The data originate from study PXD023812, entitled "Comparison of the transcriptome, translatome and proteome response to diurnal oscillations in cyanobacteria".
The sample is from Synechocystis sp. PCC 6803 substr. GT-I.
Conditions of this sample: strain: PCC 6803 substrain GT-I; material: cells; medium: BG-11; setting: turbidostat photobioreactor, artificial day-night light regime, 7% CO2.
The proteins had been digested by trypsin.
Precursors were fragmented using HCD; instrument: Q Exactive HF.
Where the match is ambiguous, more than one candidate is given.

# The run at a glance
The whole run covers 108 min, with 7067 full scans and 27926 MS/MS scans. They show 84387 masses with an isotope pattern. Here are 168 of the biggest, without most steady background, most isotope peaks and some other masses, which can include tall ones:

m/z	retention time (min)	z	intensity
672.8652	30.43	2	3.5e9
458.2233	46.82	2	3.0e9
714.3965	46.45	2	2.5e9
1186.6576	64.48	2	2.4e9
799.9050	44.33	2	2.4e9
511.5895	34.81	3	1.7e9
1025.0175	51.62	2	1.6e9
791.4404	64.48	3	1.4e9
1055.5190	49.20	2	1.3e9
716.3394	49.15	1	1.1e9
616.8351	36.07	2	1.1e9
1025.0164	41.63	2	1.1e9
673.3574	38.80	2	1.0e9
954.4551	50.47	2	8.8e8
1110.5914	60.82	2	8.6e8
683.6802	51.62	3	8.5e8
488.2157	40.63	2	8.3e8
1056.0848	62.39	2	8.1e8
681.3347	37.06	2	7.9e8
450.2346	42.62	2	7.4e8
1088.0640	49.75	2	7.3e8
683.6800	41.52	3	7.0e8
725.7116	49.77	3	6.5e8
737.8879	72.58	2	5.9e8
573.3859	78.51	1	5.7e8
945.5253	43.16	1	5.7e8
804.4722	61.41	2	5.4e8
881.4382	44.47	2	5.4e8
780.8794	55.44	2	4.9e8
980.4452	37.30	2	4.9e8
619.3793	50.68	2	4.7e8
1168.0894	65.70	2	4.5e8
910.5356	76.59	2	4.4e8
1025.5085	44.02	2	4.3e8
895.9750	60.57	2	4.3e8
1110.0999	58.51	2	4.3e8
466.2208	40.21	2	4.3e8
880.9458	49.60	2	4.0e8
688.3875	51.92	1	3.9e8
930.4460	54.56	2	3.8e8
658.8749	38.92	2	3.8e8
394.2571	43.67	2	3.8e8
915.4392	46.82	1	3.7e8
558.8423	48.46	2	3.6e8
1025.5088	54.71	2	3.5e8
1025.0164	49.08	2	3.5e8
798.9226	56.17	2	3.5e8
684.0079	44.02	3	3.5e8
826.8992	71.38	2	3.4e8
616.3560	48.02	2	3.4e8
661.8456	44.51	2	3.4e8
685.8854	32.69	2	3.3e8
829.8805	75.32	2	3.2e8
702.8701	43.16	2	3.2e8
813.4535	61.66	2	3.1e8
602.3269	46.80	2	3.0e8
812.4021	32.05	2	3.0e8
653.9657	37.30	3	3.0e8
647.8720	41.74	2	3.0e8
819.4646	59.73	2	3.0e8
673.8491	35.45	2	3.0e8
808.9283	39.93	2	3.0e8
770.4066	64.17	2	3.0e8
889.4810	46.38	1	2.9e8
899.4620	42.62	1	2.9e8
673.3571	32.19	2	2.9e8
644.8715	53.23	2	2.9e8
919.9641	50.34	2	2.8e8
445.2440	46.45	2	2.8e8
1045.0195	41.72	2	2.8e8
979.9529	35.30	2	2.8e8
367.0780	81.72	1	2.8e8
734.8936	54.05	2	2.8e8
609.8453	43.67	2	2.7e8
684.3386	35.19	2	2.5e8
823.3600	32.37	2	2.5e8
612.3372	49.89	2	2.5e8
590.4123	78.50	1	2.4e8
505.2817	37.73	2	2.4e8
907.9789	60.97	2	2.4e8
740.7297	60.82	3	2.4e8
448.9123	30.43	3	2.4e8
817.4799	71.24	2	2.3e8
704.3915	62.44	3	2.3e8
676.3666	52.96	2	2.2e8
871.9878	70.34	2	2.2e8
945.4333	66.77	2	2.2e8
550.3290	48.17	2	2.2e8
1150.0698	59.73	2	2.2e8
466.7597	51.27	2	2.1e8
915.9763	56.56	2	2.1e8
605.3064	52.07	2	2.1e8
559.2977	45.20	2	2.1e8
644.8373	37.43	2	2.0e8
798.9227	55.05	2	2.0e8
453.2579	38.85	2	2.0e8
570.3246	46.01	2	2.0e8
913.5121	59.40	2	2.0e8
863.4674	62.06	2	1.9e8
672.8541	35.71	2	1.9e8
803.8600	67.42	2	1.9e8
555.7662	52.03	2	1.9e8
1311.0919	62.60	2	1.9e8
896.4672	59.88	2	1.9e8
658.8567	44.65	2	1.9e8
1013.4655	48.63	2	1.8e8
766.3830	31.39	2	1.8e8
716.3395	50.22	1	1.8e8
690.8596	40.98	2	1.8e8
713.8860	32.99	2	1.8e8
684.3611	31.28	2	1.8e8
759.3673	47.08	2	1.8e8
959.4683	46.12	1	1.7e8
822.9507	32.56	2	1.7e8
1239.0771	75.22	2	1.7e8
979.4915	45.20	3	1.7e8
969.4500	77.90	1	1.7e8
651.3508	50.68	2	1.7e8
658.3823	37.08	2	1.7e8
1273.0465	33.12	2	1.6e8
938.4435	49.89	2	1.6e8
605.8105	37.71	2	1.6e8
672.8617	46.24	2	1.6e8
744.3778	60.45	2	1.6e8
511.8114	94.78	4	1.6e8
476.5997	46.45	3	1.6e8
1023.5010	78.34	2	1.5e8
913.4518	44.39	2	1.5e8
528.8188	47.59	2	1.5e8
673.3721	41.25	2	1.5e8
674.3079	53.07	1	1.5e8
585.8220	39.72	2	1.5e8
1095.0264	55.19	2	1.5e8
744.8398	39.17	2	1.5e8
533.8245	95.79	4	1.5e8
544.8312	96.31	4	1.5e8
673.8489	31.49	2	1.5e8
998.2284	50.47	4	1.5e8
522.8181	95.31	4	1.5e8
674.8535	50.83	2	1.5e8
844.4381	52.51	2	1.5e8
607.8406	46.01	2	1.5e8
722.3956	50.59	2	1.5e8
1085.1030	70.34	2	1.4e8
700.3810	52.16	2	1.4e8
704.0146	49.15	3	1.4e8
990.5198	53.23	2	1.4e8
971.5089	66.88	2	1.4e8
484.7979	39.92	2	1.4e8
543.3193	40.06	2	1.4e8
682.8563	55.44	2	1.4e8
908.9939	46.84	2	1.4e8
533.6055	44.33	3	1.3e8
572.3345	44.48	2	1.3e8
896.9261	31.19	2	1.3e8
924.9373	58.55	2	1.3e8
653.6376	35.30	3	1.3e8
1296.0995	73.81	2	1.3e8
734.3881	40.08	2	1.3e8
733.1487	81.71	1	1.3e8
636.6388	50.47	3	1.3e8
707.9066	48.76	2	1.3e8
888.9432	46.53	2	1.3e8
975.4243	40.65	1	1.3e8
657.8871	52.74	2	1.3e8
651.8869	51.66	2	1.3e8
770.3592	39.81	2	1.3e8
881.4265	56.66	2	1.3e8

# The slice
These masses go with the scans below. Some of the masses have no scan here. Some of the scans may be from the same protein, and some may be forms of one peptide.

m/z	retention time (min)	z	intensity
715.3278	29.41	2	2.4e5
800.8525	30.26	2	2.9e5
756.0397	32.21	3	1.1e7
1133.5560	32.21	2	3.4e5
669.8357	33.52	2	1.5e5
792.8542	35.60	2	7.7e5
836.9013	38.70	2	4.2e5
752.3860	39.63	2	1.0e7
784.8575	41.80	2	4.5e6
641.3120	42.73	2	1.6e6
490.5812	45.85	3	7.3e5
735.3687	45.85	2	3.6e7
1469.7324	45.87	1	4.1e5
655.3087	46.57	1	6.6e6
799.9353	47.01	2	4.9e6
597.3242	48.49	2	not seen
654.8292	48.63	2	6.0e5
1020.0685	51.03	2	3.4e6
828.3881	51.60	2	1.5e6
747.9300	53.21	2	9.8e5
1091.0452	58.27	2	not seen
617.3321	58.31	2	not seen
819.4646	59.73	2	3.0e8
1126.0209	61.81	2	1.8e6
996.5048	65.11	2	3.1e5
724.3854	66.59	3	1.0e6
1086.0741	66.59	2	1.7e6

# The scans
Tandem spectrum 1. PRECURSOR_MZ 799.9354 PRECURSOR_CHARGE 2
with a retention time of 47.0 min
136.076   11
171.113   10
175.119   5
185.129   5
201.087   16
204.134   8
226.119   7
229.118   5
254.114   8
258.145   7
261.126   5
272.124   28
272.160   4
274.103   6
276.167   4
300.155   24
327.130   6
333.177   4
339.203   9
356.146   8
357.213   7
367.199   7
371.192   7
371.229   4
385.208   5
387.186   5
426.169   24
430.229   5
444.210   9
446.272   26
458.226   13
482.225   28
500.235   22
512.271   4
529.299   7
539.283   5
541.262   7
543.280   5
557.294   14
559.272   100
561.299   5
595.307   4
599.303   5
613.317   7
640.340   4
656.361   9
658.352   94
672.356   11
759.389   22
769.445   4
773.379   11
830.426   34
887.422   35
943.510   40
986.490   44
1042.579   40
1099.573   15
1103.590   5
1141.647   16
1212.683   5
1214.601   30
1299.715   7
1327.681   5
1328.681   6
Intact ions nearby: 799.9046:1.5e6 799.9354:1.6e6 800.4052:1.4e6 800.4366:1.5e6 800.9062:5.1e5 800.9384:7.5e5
Match: LGESAVVLASIPEEGK
Confidence: high
Interpreted peaks: 204.13 -> y2 | 333.18 -> y3 | 559.27 -> y5 | 672.36 -> y6 | 759.39 -> y7 | 830.43 -> y8 | 943.51 -> y9 | 1042.58 -> y10 | 1141.65 -> y11 | 1212.68 -> y12 | 1299.72 -> y13 | 171.11 -> b2 | 300.16 -> b3 | 387.19 -> b4 | 458.23 -> b5 | 557.29 -> b6 | 656.36 -> b7 | 769.45 -> b8 | 444.21 -> y4-H2O | 541.26 -> y5-H2O | 539.28 -> b6-H2O | 272.16 -> a3 | 430.23 -> a5 | 529.30 -> a6 | 185.13 -> int. LA | 258.15 -> int. SAV | 274.10 -> int. GES | 356.15 -> int. PEE | 357.21 -> int. SAVV | 371.23 -> int. VLAS

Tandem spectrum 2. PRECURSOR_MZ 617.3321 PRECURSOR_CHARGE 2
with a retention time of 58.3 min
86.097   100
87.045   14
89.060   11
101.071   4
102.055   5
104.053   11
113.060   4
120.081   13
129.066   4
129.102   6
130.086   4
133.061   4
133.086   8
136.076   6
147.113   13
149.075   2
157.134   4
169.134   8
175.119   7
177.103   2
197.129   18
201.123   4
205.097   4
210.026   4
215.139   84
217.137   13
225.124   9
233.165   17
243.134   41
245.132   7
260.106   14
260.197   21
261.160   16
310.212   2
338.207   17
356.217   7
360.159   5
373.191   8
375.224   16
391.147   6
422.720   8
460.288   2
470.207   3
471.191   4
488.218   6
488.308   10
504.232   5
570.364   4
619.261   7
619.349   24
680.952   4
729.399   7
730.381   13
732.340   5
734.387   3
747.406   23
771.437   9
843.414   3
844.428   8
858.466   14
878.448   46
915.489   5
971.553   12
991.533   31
Match: EIIMQMLDLK
Confidence: high
Interpreted peaks: 147.11 -> y1 | 260.20 -> y2 | 375.22 -> y3 | 488.31 -> y4 | 619.35 -> y5 | 747.41 -> y6 | 878.45 -> y7 | 991.53 -> y8 | 243.13 -> b2 | 356.22 -> b3 | 129.10 -> y1-H2O | 130.09 -> y1-NH3 | 729.40 -> y6-H2O | 730.38 -> y6-NH3 | 225.12 -> b2-H2O | 338.21 -> b3-H2O | 102.06 -> a1 | 215.14 -> a2 | 217.14 -> int. IM-CO | 245.13 -> int. IM | 260.11 -> int. MQ | 360.16 -> int. MLD | 373.19 -> int. IMQ | 391.15 -> int. MQM | 488.22 -> int. QMLD | 504.23 -> int. IMQM | 86.10 -> imm(L/I) | 101.07 -> imm(Q) | 104.05 -> imm(M)

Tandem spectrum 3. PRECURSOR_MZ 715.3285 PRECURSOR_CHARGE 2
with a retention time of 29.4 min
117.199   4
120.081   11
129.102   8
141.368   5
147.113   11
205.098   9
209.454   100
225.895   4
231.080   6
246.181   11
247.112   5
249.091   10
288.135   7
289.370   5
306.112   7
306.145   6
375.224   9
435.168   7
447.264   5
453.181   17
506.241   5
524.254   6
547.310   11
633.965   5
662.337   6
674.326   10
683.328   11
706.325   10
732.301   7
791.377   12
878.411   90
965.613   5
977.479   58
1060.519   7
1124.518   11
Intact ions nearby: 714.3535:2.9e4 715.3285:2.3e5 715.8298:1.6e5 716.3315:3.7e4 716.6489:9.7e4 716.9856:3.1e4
Match: FGTM(ox)VSEDTAEVK
Confidence: high
Interpreted peaks: 147.11 -> y1 | 246.18 -> y2 | 375.22 -> y3 | 547.31 -> y5 | 662.34 -> y6 | 791.38 -> y7 | 878.41 -> y8 | 977.48 -> y9 | 1124.52 -> y10 | 205.10 -> b2 | 306.15 -> b3 | 453.18 -> b4 | 129.10 -> y1-H2O | 1060.52 -> y10-CH4SO | 288.14 -> b3-H2O | 435.17 -> b4-H2O | 683.33 -> parent-CH4SO++ | 706.33 -> parent-H2O++ | 231.08 -> int. TM(ox)-H2O | 247.11 -> int. M(ox)V | 249.09 -> int. TM(ox) | 306.11 -> int. GTM(ox) | 120.08 -> imm(F)

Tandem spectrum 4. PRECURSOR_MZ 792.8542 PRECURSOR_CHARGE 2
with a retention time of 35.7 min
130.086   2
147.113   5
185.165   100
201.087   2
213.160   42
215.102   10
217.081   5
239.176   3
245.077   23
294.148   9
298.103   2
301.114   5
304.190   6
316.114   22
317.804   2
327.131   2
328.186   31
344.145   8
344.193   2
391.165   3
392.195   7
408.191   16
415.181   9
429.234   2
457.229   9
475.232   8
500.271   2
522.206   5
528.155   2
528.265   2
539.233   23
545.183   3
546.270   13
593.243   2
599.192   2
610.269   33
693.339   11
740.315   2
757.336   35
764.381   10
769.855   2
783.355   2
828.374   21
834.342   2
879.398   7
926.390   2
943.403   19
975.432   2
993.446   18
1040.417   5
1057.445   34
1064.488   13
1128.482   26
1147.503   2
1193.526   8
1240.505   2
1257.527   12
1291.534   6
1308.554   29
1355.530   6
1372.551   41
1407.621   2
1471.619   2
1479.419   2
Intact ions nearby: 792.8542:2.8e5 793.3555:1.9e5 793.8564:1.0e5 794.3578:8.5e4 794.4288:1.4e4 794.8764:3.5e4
Match: IVDEANDAFAMNM(ox)K
Confidence: high
Interpreted peaks: 147.11 -> y1 | 294.15 -> y2 | 408.19 -> y3 | 539.23 -> y4 | 610.27 -> y5 | 943.40 -> y8 | 1057.45 -> y9 | 1128.48 -> y10 | 1257.53 -> y11 | 1372.55 -> y12 | 1471.62 -> y13 | 213.16 -> b2 | 328.19 -> b3 | 457.23 -> b4 | 528.27 -> b5 | 757.34 -> b7 | 828.37 -> b8 | 130.09 -> y1-NH3 | 344.19 -> y3-CH4SO | 391.17 -> y3-NH3 | 475.23 -> y4-CH4SO | 522.21 -> y4-NH3 | 546.27 -> y5-CH4SO | 593.24 -> y5-NH3 | 693.34 -> y6-CH4SO | 764.38 -> y7-CH4SO | 879.40 -> y8-CH4SO | 993.45 -> y9-CH4SO | 1040.42 -> y9-NH3 | 1064.49 -> y10-CH4SO | 1193.53 -> y11-CH4SO | 1240.51 -> y11-NH3 | 1308.55 -> y12-CH4SO | 1355.53 -> y12-NH3 | 1407.62 -> y13-CH4SO | 740.32 -> b7-NH3 | 185.17 -> a2 | 429.23 -> a4 | 500.27 -> a5 | 201.09 -> int. EA | 215.10 -> int. VD | 217.08 -> int. DE-CO | 245.08 -> int. DE | 298.10 -> int. DEA-H2O | 301.11 -> int. AND | 316.11 -> int. DEA | 344.15 -> int. VDE | 415.18 -> int. VDEA

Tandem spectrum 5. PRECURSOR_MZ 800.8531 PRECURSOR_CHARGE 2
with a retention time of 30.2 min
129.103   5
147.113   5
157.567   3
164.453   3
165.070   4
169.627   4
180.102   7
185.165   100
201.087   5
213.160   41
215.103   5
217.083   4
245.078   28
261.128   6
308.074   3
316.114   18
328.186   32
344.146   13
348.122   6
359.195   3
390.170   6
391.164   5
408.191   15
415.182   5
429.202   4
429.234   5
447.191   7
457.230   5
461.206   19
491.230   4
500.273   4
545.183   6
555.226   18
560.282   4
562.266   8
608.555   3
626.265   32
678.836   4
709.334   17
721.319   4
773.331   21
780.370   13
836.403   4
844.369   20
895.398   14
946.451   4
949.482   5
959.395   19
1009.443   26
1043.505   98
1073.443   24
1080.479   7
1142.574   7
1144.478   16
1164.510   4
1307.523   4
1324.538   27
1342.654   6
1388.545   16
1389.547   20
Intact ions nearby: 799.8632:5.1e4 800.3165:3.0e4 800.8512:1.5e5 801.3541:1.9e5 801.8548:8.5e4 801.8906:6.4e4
Relative to scan 4, this peptide measures about 16.00 Da heavier. The peaks in common include that scan's b2, b3, b4, y1 and y3. Shifted by that mass: that scan's y4 to 555.23, y5 to 626.27, y8 to 959.40, y9 to 1073.44, y10 to 1144.48.
Match: IVDEANDAFAM(ox)NM(ox)K
Confidence: high
Interpreted peaks: 147.11 -> y1 | 408.19 -> y3 | 555.23 -> y4 | 626.27 -> y5 | 773.33 -> y6 | 844.37 -> y7 | 959.40 -> y8 | 1073.44 -> y9 | 1144.48 -> y10 | 1388.55 -> y12 | 213.16 -> b2 | 328.19 -> b3 | 457.23 -> b4 | 129.10 -> y1-H2O | 391.16 -> y3-NH3 | 491.23 -> y4-CH4SO | 562.27 -> y5-CH4SO | 709.33 -> y6-CH4SO | 780.37 -> y7-CH4SO | 895.40 -> y8-CH4SO | 1009.44 -> y9-CH4SO | 1080.48 -> y10-CH4SO | 185.17 -> a2 | 429.23 -> a4 | 201.09 -> int. EA | 215.10 -> int. VD | 217.08 -> int. DE-CO | 245.08 -> int. DE | 316.11 -> int. DEA | 344.15 -> int. VDE | 415.18 -> int. VDEA | 1389.55 -> y12 13C

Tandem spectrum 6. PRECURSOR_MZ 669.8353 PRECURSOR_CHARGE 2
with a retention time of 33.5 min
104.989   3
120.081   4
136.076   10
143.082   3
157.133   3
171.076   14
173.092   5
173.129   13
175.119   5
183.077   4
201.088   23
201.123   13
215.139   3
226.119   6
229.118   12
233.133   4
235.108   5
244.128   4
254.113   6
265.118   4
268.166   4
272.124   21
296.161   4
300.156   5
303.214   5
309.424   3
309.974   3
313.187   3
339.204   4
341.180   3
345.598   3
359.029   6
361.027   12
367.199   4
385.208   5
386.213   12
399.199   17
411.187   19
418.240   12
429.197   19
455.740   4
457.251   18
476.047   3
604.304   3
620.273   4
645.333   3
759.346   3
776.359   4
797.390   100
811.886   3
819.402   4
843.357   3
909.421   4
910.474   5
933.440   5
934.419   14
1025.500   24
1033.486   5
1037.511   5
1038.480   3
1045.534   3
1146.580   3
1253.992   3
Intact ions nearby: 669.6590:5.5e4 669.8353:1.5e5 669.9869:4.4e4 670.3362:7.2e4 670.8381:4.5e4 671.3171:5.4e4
Match: EAIDLPQDAPNR
Confidence: high
Interpreted peaks: 175.12 -> y1 | 386.21 -> y3 | 457.25 -> y4 | 797.39 -> y7 | 399.20 -> y7++ | 910.47 -> y8 | 455.74 -> y8++ | 1025.50 -> y9 | 201.09 -> b2 | 429.20 -> b4 | 183.08 -> b2-H2O | 296.16 -> b3-H2O | 411.19 -> b4-H2O | 1033.49 -> b10-NH3 | 173.09 -> a2 | 201.12 -> int. ID-CO | 226.12 -> int. PQ | 229.12 -> int. ID | 300.16 -> int. AID | 339.20 -> int. LPQ

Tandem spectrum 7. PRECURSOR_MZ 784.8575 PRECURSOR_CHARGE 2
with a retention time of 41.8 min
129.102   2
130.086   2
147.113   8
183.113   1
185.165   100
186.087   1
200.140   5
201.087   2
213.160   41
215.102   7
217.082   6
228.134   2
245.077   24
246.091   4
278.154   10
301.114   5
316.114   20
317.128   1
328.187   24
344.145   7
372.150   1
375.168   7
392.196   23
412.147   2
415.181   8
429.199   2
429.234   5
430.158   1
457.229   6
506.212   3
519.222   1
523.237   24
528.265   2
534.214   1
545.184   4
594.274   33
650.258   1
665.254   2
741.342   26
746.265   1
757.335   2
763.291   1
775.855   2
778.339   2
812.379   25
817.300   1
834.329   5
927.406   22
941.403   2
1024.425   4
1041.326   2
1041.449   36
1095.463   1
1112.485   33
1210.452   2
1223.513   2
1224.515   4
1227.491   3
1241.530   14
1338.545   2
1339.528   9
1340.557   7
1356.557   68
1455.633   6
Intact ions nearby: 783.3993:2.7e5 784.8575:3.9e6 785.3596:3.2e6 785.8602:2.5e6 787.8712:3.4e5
Against scan 4, this peptide measures about 15.99 Da lighter. Recurring here: that scan's b2, b3, b4, b5, b7 and y1. Moved by the same mass: scan 4's y2 to 278.15, y3 to 392.20, y4 to 523.24, y5 to 594.27, y8 to 927.41.
Match: IVDEANDAFAMNMK
Confidence: high
Interpreted peaks: 147.11 -> y1 | 278.15 -> y2 | 392.20 -> y3 | 523.24 -> y4 | 594.27 -> y5 | 741.34 -> y6 | 812.38 -> y7 | 927.41 -> y8 | 1041.45 -> y9 | 1112.49 -> y10 | 1241.53 -> y11 | 1356.56 -> y12 | 1455.63 -> y13 | 213.16 -> b2 | 328.19 -> b3 | 457.23 -> b4 | 528.27 -> b5 | 757.34 -> b7 | 129.10 -> y1-H2O | 130.09 -> y1-NH3 | 375.17 -> y3-NH3 | 506.21 -> y4-NH3 | 1024.43 -> y9-NH3 | 1095.46 -> y10-NH3 | 1223.51 -> y11-H2O | 1338.55 -> y12-H2O | 1339.53 -> y12-NH3 | 185.17 -> a2 | 429.23 -> a4 | 775.86 -> parent-H2O++ | 186.09 -> int. AN | 201.09 -> int. EA | 215.10 -> int. VD | 217.08 -> int. DE-CO | 245.08 -> int. DE | 246.09 -> int. MN | 301.11 -> int. AND | 316.11 -> int. DEA | 317.13 -> int. AMN | 344.15 -> int. VDE | 372.15 -> int. ANDA | 415.18 -> int. VDEA | 430.16 -> int. DEAN

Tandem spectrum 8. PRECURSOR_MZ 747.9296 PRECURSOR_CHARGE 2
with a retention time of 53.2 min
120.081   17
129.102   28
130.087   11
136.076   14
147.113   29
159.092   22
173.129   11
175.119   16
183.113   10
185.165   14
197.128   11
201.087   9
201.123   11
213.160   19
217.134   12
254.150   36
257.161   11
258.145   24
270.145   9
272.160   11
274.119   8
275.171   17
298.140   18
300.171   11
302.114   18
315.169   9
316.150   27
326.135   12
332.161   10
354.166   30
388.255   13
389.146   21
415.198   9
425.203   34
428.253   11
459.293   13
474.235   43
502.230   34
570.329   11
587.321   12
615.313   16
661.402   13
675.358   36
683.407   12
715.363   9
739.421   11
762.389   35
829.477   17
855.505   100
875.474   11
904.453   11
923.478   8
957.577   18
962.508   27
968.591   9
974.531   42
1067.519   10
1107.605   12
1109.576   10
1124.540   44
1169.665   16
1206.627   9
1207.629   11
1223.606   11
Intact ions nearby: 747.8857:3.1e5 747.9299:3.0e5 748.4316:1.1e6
Match: (pyro)-QLEALKQELALQK
Confidence: high
Interpreted peaks: 147.11 -> y1 | 275.17 -> y2 | 388.26 -> y3 | 459.29 -> y4 | 829.48 -> y7 | 957.58 -> y8 | 354.17 -> b3 | 425.20 -> b4 | 923.48 -> b8 | 1107.61 -> b10 | 129.10 -> y1-H2O | 130.09 -> y1-NH3 | 257.16 -> y2-H2O | 258.15 -> y2-NH3 | 683.41 -> y6-H2O | 197.13 -> a2 | 739.42 -> parent-NH3++
Another precursor seems to contribute: VTSPFSLSPFGQAR (2+, m/z 747.39): 175.12 -> y1 | 201.12 -> b2 | 675.36 -> y6 | 762.39 -> y7 | 875.47 -> y8 | 962.51 -> y9 | 1109.58 -> y10 | 1206.63 -> y11

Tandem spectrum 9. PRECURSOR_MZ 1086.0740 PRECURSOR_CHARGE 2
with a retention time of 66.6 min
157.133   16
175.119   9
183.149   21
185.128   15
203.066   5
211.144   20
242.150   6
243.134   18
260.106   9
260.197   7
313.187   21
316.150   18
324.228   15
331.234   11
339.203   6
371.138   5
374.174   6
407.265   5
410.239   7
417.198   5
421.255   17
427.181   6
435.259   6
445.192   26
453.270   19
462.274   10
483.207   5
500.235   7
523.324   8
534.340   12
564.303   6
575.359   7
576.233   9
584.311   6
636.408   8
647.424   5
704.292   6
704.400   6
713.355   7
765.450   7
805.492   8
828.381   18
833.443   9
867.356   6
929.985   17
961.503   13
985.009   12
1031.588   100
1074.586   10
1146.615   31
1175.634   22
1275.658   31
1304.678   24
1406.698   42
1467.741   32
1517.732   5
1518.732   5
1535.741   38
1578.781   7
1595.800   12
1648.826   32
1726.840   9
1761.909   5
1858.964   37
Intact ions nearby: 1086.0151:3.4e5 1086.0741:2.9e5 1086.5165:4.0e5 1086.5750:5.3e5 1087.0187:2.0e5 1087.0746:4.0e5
Match: ALQPILEMEDPESAIIFVR
Confidence: high
Interpreted peaks: 175.12 -> y1 | 421.26 -> y3 | 534.34 -> y4 | 647.42 -> y5 | 805.49 -> y7 | 1031.59 -> y9 | 1146.62 -> y10 | 1275.66 -> y11 | 1406.70 -> y12 | 1535.74 -> y13 | 1648.83 -> y14 | 1761.91 -> y15 | 1858.96 -> y16 | 929.99 -> y16++ | 185.13 -> b2 | 313.19 -> b3 | 410.24 -> b4 | 523.32 -> b5 | 636.41 -> b6 | 765.45 -> b7 | 1517.73 -> y13-H2O | 985.01 -> y17-H2O++ | 157.13 -> a2 | 183.15 -> int. PI-CO | 211.14 -> int. PI | 242.15 -> int. LQ | 243.13 -> int. LE | 324.23 -> int. PIL | 339.20 -> int. LQP | 374.17 -> int. LEM | 453.27 -> int. PILE | 584.31 -> int. PILEM | 713.36 -> int. PILEME | 1518.73 -> y13-H2O 13C

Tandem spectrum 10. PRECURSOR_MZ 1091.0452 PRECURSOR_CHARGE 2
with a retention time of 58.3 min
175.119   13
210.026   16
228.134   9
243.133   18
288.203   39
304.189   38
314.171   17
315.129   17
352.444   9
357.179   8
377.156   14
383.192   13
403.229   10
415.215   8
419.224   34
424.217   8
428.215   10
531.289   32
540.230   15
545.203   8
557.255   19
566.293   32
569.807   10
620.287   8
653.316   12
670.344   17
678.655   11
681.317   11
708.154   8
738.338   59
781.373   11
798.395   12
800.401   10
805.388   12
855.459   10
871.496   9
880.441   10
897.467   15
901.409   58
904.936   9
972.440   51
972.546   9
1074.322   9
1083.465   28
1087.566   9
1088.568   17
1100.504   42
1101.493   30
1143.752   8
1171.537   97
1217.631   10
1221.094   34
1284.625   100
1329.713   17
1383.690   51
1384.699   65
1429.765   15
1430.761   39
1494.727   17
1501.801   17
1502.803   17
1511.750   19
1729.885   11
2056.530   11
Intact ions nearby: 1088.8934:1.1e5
Match: IEAENLQVLAQAYGDFSQGK
Confidence: high
Interpreted peaks: 419.22 -> y4 | 566.29 -> y5 | 681.32 -> y6 | 738.34 -> y7 | 901.41 -> y8 | 972.44 -> y9 | 1100.50 -> y10 | 1171.54 -> y11 | 1284.63 -> y12 | 1383.69 -> y13 | 1511.75 -> y14 | 243.13 -> b2 | 314.17 -> b3 | 557.26 -> b5 | 670.34 -> b6 | 798.40 -> b7 | 897.47 -> b8 | 1083.47 -> y10-NH3 | 1494.73 -> y14-NH3 | 540.23 -> b5-NH3 | 653.32 -> b6-NH3 | 781.37 -> b7-NH3 | 880.44 -> b8-NH3 | 228.13 -> int. NL | 315.13 -> int. AEN | 357.18 -> int. ENL | 428.22 -> int. AENL | 1384.70 -> y13 13C

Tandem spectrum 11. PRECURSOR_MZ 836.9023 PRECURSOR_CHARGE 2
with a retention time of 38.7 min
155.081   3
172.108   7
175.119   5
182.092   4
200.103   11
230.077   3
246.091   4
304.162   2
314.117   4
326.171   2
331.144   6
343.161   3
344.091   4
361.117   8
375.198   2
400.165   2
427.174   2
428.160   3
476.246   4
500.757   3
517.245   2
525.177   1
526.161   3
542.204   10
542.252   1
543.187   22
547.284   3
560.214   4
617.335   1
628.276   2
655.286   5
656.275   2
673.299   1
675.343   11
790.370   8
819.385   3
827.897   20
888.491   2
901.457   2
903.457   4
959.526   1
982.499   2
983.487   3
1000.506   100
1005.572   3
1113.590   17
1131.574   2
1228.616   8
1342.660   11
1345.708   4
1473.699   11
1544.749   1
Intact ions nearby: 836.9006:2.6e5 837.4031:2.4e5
Match: QAMNDLPIDQATAER
Confidence: high
Interpreted peaks: 175.12 -> y1 | 304.16 -> y2 | 375.20 -> y3 | 476.25 -> y4 | 547.28 -> y5 | 675.34 -> y6 | 790.37 -> y7 | 903.46 -> y8 | 1000.51 -> y9 | 500.76 -> y9++ | 1113.59 -> y10 | 1228.62 -> y11 | 1342.66 -> y12 | 1473.70 -> y13 | 1544.75 -> y14 | 200.10 -> b2 | 331.14 -> b3 | 560.21 -> b5 | 673.30 -> b6 | 982.50 -> y9-H2O | 983.49 -> y9-NH3 | 182.09 -> b2-H2O | 314.12 -> b3-NH3 | 427.17 -> b4-H2O | 428.16 -> b4-NH3 | 542.20 -> b5-H2O | 543.19 -> b5-NH3 | 655.29 -> b6-H2O | 656.28 -> b6-NH3 | 172.11 -> a2 | 827.90 -> parent-H2O++ | 230.08 -> int. ND | 246.09 -> int. MN | 326.17 -> int. DLP | 343.16 -> int. NDL | 361.12 -> int. MND

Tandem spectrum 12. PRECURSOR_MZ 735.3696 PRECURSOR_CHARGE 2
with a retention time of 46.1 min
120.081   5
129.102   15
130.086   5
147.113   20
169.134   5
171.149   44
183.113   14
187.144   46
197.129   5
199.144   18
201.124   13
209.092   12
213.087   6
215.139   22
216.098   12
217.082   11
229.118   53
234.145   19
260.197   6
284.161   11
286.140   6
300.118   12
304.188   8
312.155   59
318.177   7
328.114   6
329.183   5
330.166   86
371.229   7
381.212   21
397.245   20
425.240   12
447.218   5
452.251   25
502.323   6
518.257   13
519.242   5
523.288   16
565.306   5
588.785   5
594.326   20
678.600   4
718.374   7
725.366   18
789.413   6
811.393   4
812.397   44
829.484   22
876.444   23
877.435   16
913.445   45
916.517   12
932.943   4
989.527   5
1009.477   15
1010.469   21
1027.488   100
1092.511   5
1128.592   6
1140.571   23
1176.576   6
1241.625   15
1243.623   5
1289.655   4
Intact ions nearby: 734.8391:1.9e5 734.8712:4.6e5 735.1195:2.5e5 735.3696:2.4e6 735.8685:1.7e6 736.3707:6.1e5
Match: LDTINTSMAAAFSK
Confidence: high
Interpreted peaks: 147.11 -> y1 | 234.15 -> y2 | 381.21 -> y3 | 452.25 -> y4 | 523.29 -> y5 | 594.33 -> y6 | 725.37 -> y7 | 812.40 -> y8 | 913.45 -> y9 | 1027.49 -> y10 | 1140.57 -> y11 | 1241.63 -> y12 | 229.12 -> b2 | 330.17 -> b3 | 129.10 -> y1-H2O | 130.09 -> y1-NH3 | 1009.48 -> y10-H2O | 1010.47 -> y10-NH3 | 312.16 -> b3-H2O | 425.24 -> b4-H2O | 201.12 -> a2 | 187.14 -> int. TI-CO | 197.13 -> int. TI-H2O | 215.14 -> int. TI | 216.10 -> int. NT | 217.08 -> int. DT | 329.18 -> int. TIN | 120.08 -> imm(F)
Another precursor seems to contribute: VVSQADARGEYLSGSQLDALSATVAEGNK (4+, m/z 734.87): 199.14 -> b2 | 318.18 -> y3 | 447.22 -> y4 | 518.26 -> y5 | 718.37 -> y7 | 789.41 -> y8 | 876.44 -> y9 | 989.53 -> y10 | 1289.66 -> b12

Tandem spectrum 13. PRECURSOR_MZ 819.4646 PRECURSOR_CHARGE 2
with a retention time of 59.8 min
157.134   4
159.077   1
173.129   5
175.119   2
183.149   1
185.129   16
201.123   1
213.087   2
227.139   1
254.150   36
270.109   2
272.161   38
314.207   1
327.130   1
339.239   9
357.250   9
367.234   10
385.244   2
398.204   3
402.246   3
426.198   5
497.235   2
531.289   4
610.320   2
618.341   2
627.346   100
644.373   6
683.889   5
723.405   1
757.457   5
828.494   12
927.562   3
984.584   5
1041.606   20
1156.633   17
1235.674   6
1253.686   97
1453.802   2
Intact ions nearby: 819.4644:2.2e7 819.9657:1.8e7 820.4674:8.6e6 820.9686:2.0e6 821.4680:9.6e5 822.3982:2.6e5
Match: not identified

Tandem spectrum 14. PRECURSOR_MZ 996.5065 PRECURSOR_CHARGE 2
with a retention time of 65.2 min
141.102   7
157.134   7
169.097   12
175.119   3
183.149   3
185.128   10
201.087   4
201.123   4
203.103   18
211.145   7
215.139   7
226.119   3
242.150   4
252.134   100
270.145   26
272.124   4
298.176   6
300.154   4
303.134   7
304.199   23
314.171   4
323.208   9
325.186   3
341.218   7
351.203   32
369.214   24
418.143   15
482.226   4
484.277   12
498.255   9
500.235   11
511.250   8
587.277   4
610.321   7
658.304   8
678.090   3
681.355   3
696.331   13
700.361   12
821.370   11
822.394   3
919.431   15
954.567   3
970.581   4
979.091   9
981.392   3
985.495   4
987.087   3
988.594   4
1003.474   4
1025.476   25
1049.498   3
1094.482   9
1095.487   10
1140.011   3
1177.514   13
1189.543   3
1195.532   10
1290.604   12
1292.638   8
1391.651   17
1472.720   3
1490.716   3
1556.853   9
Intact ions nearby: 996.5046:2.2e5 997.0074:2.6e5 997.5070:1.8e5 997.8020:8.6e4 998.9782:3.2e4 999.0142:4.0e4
Match: ALEGESAYC(cam)LTITVPATVP
Confidence: high
Interpreted peaks: 215.14 -> y2 | 484.28 -> y5 | 185.13 -> b2 | 314.17 -> b3 | 500.24 -> b5 | 658.30 -> b7 | 821.37 -> b8 | 981.39 -> b9 | 1094.48 -> b10 | 1195.53 -> b11 | 298.18 -> y3-H2O | 369.21 -> y4-H2O | 482.23 -> b5-H2O | 1177.51 -> b11-H2O | 1290.60 -> b12-H2O | 1391.65 -> b13-H2O | 1490.72 -> b14-H2O | 157.13 -> a2 | 252.13 -> int. PAT-H2O | 270.15 -> int. PAT | 300.15 -> int. LEG | 1095.49 -> b10 13C

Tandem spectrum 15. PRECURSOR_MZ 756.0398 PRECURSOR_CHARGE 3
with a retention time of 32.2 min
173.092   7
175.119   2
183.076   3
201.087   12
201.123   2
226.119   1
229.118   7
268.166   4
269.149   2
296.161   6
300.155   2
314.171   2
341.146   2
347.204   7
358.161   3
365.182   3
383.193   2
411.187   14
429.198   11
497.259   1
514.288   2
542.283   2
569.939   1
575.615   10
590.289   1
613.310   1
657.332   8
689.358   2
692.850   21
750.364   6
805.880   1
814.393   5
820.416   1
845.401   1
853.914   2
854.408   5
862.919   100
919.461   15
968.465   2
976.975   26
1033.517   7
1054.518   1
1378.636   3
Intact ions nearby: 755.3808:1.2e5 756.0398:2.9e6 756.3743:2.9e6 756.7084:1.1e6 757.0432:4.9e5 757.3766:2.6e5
Against scan 6, this peptide measures about 927.44 Da heavier. Shared peaks include that scan's b2, b4 and y1. Shifted by that mass, divided by the ion's charge: scan 6's y7++ to 862.92 (y15++ here), y8++ to 919.46 (y16++ here).
Match: EAIDLPQDAPNRQEVQDTAR
Confidence: high
Interpreted peaks: 175.12 -> y1 | 347.20 -> y3 | 590.29 -> y5 | 689.36 -> y6 | 657.33 -> y11++ | 692.85 -> y12++ | 750.36 -> y13++ | 814.39 -> y14++ | 862.92 -> y15++ | 919.46 -> y16++ | 976.98 -> y17++ | 1033.52 -> y18++ | 201.09 -> b2 | 314.17 -> b3 | 429.20 -> b4 | 542.28 -> b5 | 805.88 -> y14-NH3++ | 853.91 -> y15-H2O++ | 854.41 -> y15-NH3++ | 968.47 -> y17-NH3++ | 183.08 -> b2-H2O | 296.16 -> b3-H2O | 411.19 -> b4-H2O | 173.09 -> a2 | 514.29 -> a5 | 201.12 -> int. ID-CO | 226.12 -> int. PQ | 229.12 -> int. ID | 300.16 -> int. AID | 341.15 -> int. PQD

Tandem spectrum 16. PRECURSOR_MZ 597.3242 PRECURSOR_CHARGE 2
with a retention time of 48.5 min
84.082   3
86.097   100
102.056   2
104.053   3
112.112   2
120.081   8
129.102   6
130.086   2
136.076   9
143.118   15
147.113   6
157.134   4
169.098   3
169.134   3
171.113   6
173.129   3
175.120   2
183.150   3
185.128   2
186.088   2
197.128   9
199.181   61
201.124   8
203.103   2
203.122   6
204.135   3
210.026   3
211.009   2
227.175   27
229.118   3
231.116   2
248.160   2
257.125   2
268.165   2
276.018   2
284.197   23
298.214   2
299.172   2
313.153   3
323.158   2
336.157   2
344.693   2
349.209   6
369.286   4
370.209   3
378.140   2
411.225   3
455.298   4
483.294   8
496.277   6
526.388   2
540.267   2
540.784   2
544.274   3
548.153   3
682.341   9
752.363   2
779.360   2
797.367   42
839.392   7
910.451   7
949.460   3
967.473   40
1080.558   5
Match: LLGIN(deam)GEFTTK
Confidence: high
Interpreted peaks: 147.11 -> y1 | 248.16 -> y2 | 349.21 -> y3 | 496.28 -> y4 | 682.34 -> y6 | 797.37 -> y7 | 910.45 -> y8 | 967.47 -> y9 | 1080.56 -> y10 | 540.78 -> y10++ | 227.18 -> b2 | 284.20 -> b3 | 129.10 -> y1-H2O | 130.09 -> y1-NH3 | 779.36 -> y7-H2O | 949.46 -> y9-H2O | 199.18 -> a2 | 143.12 -> int. LG-CO | 171.11 -> int. LG | 201.12 -> int. IN(deam)-CO | 203.10 -> int. TT | 229.12 -> int. IN(deam) | 84.08 -> imm(K-NH3) | 86.10 -> imm(L/I) | 102.06 -> imm(E) | 120.08 -> imm(F)

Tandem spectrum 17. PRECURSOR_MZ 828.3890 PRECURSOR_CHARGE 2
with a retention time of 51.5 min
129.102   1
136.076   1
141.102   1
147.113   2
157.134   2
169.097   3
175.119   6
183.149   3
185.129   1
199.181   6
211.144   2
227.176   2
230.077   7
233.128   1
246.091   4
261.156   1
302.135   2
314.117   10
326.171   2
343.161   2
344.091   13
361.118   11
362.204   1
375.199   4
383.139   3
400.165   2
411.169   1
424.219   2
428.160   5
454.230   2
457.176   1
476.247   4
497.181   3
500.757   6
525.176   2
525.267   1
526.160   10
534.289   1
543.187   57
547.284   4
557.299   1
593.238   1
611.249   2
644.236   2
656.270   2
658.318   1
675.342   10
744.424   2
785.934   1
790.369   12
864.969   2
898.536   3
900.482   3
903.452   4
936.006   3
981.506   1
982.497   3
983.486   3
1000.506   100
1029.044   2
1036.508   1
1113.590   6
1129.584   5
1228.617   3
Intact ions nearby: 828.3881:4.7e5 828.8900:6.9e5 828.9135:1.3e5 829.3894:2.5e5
Relative to scan 11, the neutral mass is about 17.03 Da lighter. Recurring here: that scan's y5, y6, y7, y8, y9, y9++, y10 and y11. Shifted by that mass: scan 11's b3 to 314.12, b5 to 543.19, b6 to 656.27.
Match: (pyro)-QAMNDLPIDQATAER
Confidence: high
Interpreted peaks: 175.12 -> y1 | 375.20 -> y3 | 476.25 -> y4 | 547.28 -> y5 | 675.34 -> y6 | 790.37 -> y7 | 903.45 -> y8 | 1000.51 -> y9 | 500.76 -> y9++ | 1113.59 -> y10 | 557.30 -> y10++ | 1228.62 -> y11 | 314.12 -> b3 | 428.16 -> b4 | 543.19 -> b5 | 656.27 -> b6 | 658.32 -> y6-NH3 | 982.50 -> y9-H2O | 983.49 -> y9-NH3 | 525.18 -> b5-H2O | 526.16 -> b5-NH3 | 400.17 -> a4 | 183.15 -> int. LP-CO | 211.14 -> int. LP | 230.08 -> int. ND | 246.09 -> int. MN | 302.14 -> int. TAE | 326.17 -> int. DLP | 343.16 -> int. NDL | 361.12 -> int. MND | 454.23 -> int. PIDQ | 525.27 -> int. PIDQA

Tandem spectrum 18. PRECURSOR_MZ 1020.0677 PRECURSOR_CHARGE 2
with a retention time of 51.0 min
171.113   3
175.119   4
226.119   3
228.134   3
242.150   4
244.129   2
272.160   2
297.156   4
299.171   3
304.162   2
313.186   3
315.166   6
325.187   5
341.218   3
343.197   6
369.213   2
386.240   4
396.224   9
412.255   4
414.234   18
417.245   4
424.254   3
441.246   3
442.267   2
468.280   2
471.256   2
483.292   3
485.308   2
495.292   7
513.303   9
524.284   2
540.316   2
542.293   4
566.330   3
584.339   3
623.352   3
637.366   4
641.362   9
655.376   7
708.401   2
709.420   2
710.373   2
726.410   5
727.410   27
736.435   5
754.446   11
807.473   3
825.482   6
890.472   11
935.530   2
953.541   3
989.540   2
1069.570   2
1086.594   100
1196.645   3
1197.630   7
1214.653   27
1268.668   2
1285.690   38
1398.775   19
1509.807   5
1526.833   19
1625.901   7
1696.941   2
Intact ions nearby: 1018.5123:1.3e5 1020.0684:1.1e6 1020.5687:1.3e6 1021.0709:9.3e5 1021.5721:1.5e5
Match: VAATAVQLAQPVYPNVLER
Confidence: high
Interpreted peaks: 175.12 -> y1 | 304.16 -> y2 | 417.25 -> y3 | 727.41 -> y6 | 890.47 -> y7 | 989.54 -> y8 | 1086.59 -> y9 | 1214.65 -> y10 | 1285.69 -> y11 | 1398.78 -> y12 | 1526.83 -> y13 | 1625.90 -> y14 | 1696.94 -> y15 | 171.11 -> b2 | 242.15 -> b3 | 343.20 -> b4 | 414.23 -> b5 | 513.30 -> b6 | 641.36 -> b7 | 754.45 -> b8 | 825.48 -> b9 | 953.54 -> b10 | 1069.57 -> y9-NH3 | 1196.65 -> y10-H2O | 1197.63 -> y10-NH3 | 1268.67 -> y11-NH3 | 1509.81 -> y13-NH3 | 325.19 -> b4-H2O | 396.22 -> b5-H2O | 495.29 -> b6-H2O | 623.35 -> b7-H2O | 736.44 -> b8-H2O | 807.47 -> b9-H2O | 935.53 -> b10-H2O | 386.24 -> a5 | 485.31 -> a6 | 226.12 -> int. QP | 228.13 -> int. VQ | 244.13 -> int. AAT | 272.16 -> int. TAV | 297.16 -> int. AQP | 299.17 -> int. AVQ | 313.19 -> int. QLA | 315.17 -> int. AATA | 341.22 -> int. VQL | 412.26 -> int. AVQL | 424.25 -> int. PNVL | 441.25 -> int. QLAQ

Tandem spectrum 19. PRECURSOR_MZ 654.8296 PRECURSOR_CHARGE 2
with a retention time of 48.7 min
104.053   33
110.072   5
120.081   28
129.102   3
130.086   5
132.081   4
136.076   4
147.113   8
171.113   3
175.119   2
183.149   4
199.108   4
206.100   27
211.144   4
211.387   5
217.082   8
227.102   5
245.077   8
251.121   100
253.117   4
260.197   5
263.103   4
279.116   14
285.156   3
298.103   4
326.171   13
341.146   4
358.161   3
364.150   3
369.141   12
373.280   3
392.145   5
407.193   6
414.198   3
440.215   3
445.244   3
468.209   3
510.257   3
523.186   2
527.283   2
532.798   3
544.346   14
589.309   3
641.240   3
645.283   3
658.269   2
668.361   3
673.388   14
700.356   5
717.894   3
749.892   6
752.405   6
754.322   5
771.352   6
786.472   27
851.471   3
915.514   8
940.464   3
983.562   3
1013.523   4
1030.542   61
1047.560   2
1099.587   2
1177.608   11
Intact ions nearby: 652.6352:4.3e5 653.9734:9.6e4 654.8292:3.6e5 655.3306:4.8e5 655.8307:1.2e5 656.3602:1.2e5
Match: MFN(deam)ELEGNLIK
Confidence: high
Interpreted peaks: 147.11 -> y1 | 260.20 -> y2 | 373.28 -> y3 | 544.35 -> y5 | 673.39 -> y6 | 786.47 -> y7 | 915.51 -> y8 | 1030.54 -> y9 | 1177.61 -> y10 | 589.31 -> y10++ | 279.12 -> b2 | 523.19 -> b4 | 129.10 -> y1-H2O | 130.09 -> y1-NH3 | 1013.52 -> y9-NH3 | 251.12 -> a2 | 217.08 -> int. N(deam)E-CO | 245.08 -> int. N(deam)E | 263.10 -> int. FN(deam) | 285.16 -> int. GNL | 358.16 -> int. N(deam)EL | 392.15 -> int. FN(deam)E | 414.20 -> int. LEGN | 104.05 -> imm(M) | 120.08 -> imm(F)

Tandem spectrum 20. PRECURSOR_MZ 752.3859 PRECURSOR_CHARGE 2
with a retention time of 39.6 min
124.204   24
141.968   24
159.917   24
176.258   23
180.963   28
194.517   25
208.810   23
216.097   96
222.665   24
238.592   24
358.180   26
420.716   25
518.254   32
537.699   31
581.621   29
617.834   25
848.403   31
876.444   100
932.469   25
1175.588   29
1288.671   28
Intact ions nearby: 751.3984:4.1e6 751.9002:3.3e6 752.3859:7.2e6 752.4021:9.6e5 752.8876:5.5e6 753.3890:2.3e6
Match: SQAIQTQQTELEK
Confidence: low
Interpreted peaks: 1288.67 -> y11 | 216.10 -> b2

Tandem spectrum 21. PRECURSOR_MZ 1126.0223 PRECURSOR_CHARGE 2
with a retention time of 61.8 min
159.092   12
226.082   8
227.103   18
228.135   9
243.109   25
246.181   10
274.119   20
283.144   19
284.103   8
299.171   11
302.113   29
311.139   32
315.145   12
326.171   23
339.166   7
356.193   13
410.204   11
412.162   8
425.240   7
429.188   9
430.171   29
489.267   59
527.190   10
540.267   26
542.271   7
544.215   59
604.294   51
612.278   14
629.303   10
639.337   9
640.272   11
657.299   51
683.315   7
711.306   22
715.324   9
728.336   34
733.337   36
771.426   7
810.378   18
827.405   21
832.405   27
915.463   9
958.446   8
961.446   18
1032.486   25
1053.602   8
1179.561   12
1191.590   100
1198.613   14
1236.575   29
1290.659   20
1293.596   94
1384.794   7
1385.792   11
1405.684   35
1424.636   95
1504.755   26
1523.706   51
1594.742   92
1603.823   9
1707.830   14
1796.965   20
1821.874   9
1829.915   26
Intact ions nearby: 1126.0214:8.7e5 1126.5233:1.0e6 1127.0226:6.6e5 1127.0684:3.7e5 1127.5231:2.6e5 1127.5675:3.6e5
Match: unidentified

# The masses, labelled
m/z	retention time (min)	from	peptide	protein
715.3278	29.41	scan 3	FGTM(ox)VSEDTAEVK	smc
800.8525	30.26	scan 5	IVDEANDAFAM(ox)NM(ox)K	pbsA1
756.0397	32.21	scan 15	EAIDLPQDAPNRQEVQDTAR	psb27
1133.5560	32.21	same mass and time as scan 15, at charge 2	EAIDLPQDAPNRQEVQDTAR	psb27
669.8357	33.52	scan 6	EAIDLPQDAPNR	psb27
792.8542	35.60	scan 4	IVDEANDAFAMNM(ox)K	pbsA1
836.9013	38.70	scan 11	QAMNDLPIDQATAER	pbsA1
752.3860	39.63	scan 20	SQAIQTQQTELEK (uncertain)	smc, if the peptide is right
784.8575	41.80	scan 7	IVDEANDAFAMNMK	pbsA1
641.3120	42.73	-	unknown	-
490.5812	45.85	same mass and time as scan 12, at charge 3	LDTINTSMAAAFSK	rpsT
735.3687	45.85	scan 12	LDTINTSMAAAFSK	rpsT
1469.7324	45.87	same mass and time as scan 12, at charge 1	LDTINTSMAAAFSK	rpsT
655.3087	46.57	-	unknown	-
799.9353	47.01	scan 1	LGESAVVLASIPEEGK	alaS
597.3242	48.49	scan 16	LLGIN(deam)GEFTTK	alaS
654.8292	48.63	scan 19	MFN(deam)ELEGNLIK	pbsA1
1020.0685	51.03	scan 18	VAATAVQLAQPVYPNVLER	alaS
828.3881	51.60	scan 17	(pyro)-QAMNDLPIDQATAER	pbsA1
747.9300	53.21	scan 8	(pyro)-QLEALKQELALQK	alaS
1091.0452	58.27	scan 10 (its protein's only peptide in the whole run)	IEAENLQVLAQAYGDFSQGK	Slr2060 protein (P73812) (rests on one peptide)
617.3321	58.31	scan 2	EIIMQMLDLK	Sll1542 protein (P74675)
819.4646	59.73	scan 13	unknown	-
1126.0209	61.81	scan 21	unknown	-
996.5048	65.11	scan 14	ALEGESAYC(cam)LTITVPATVP	Ssl1707 protein (P74781)
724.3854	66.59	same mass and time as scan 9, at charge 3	ALQPILEMEDPESAIIFVR	crhR
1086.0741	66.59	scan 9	ALQPILEMEDPESAIIFVR	crhR

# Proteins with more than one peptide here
- Scans 1, 8, 16 and 18: 4 peptides of Alanine--tRNA ligase (alaS, P74423). These scans cover residues 317-346, 743-755 and 795-810 of its 877 residues.
- Scans 4, 5, 7, 11, 17 and 19: 3 peptides of Heme oxygenase 1 (pbsA1, P72849). These scans cover residues 173-212 of its 240 residues.
- Scans 6 and 15: 2 peptides of Photosystem II lipoprotein Psb27 (psb27, P74367). These scans cover residues 48-67 of its 134 residues.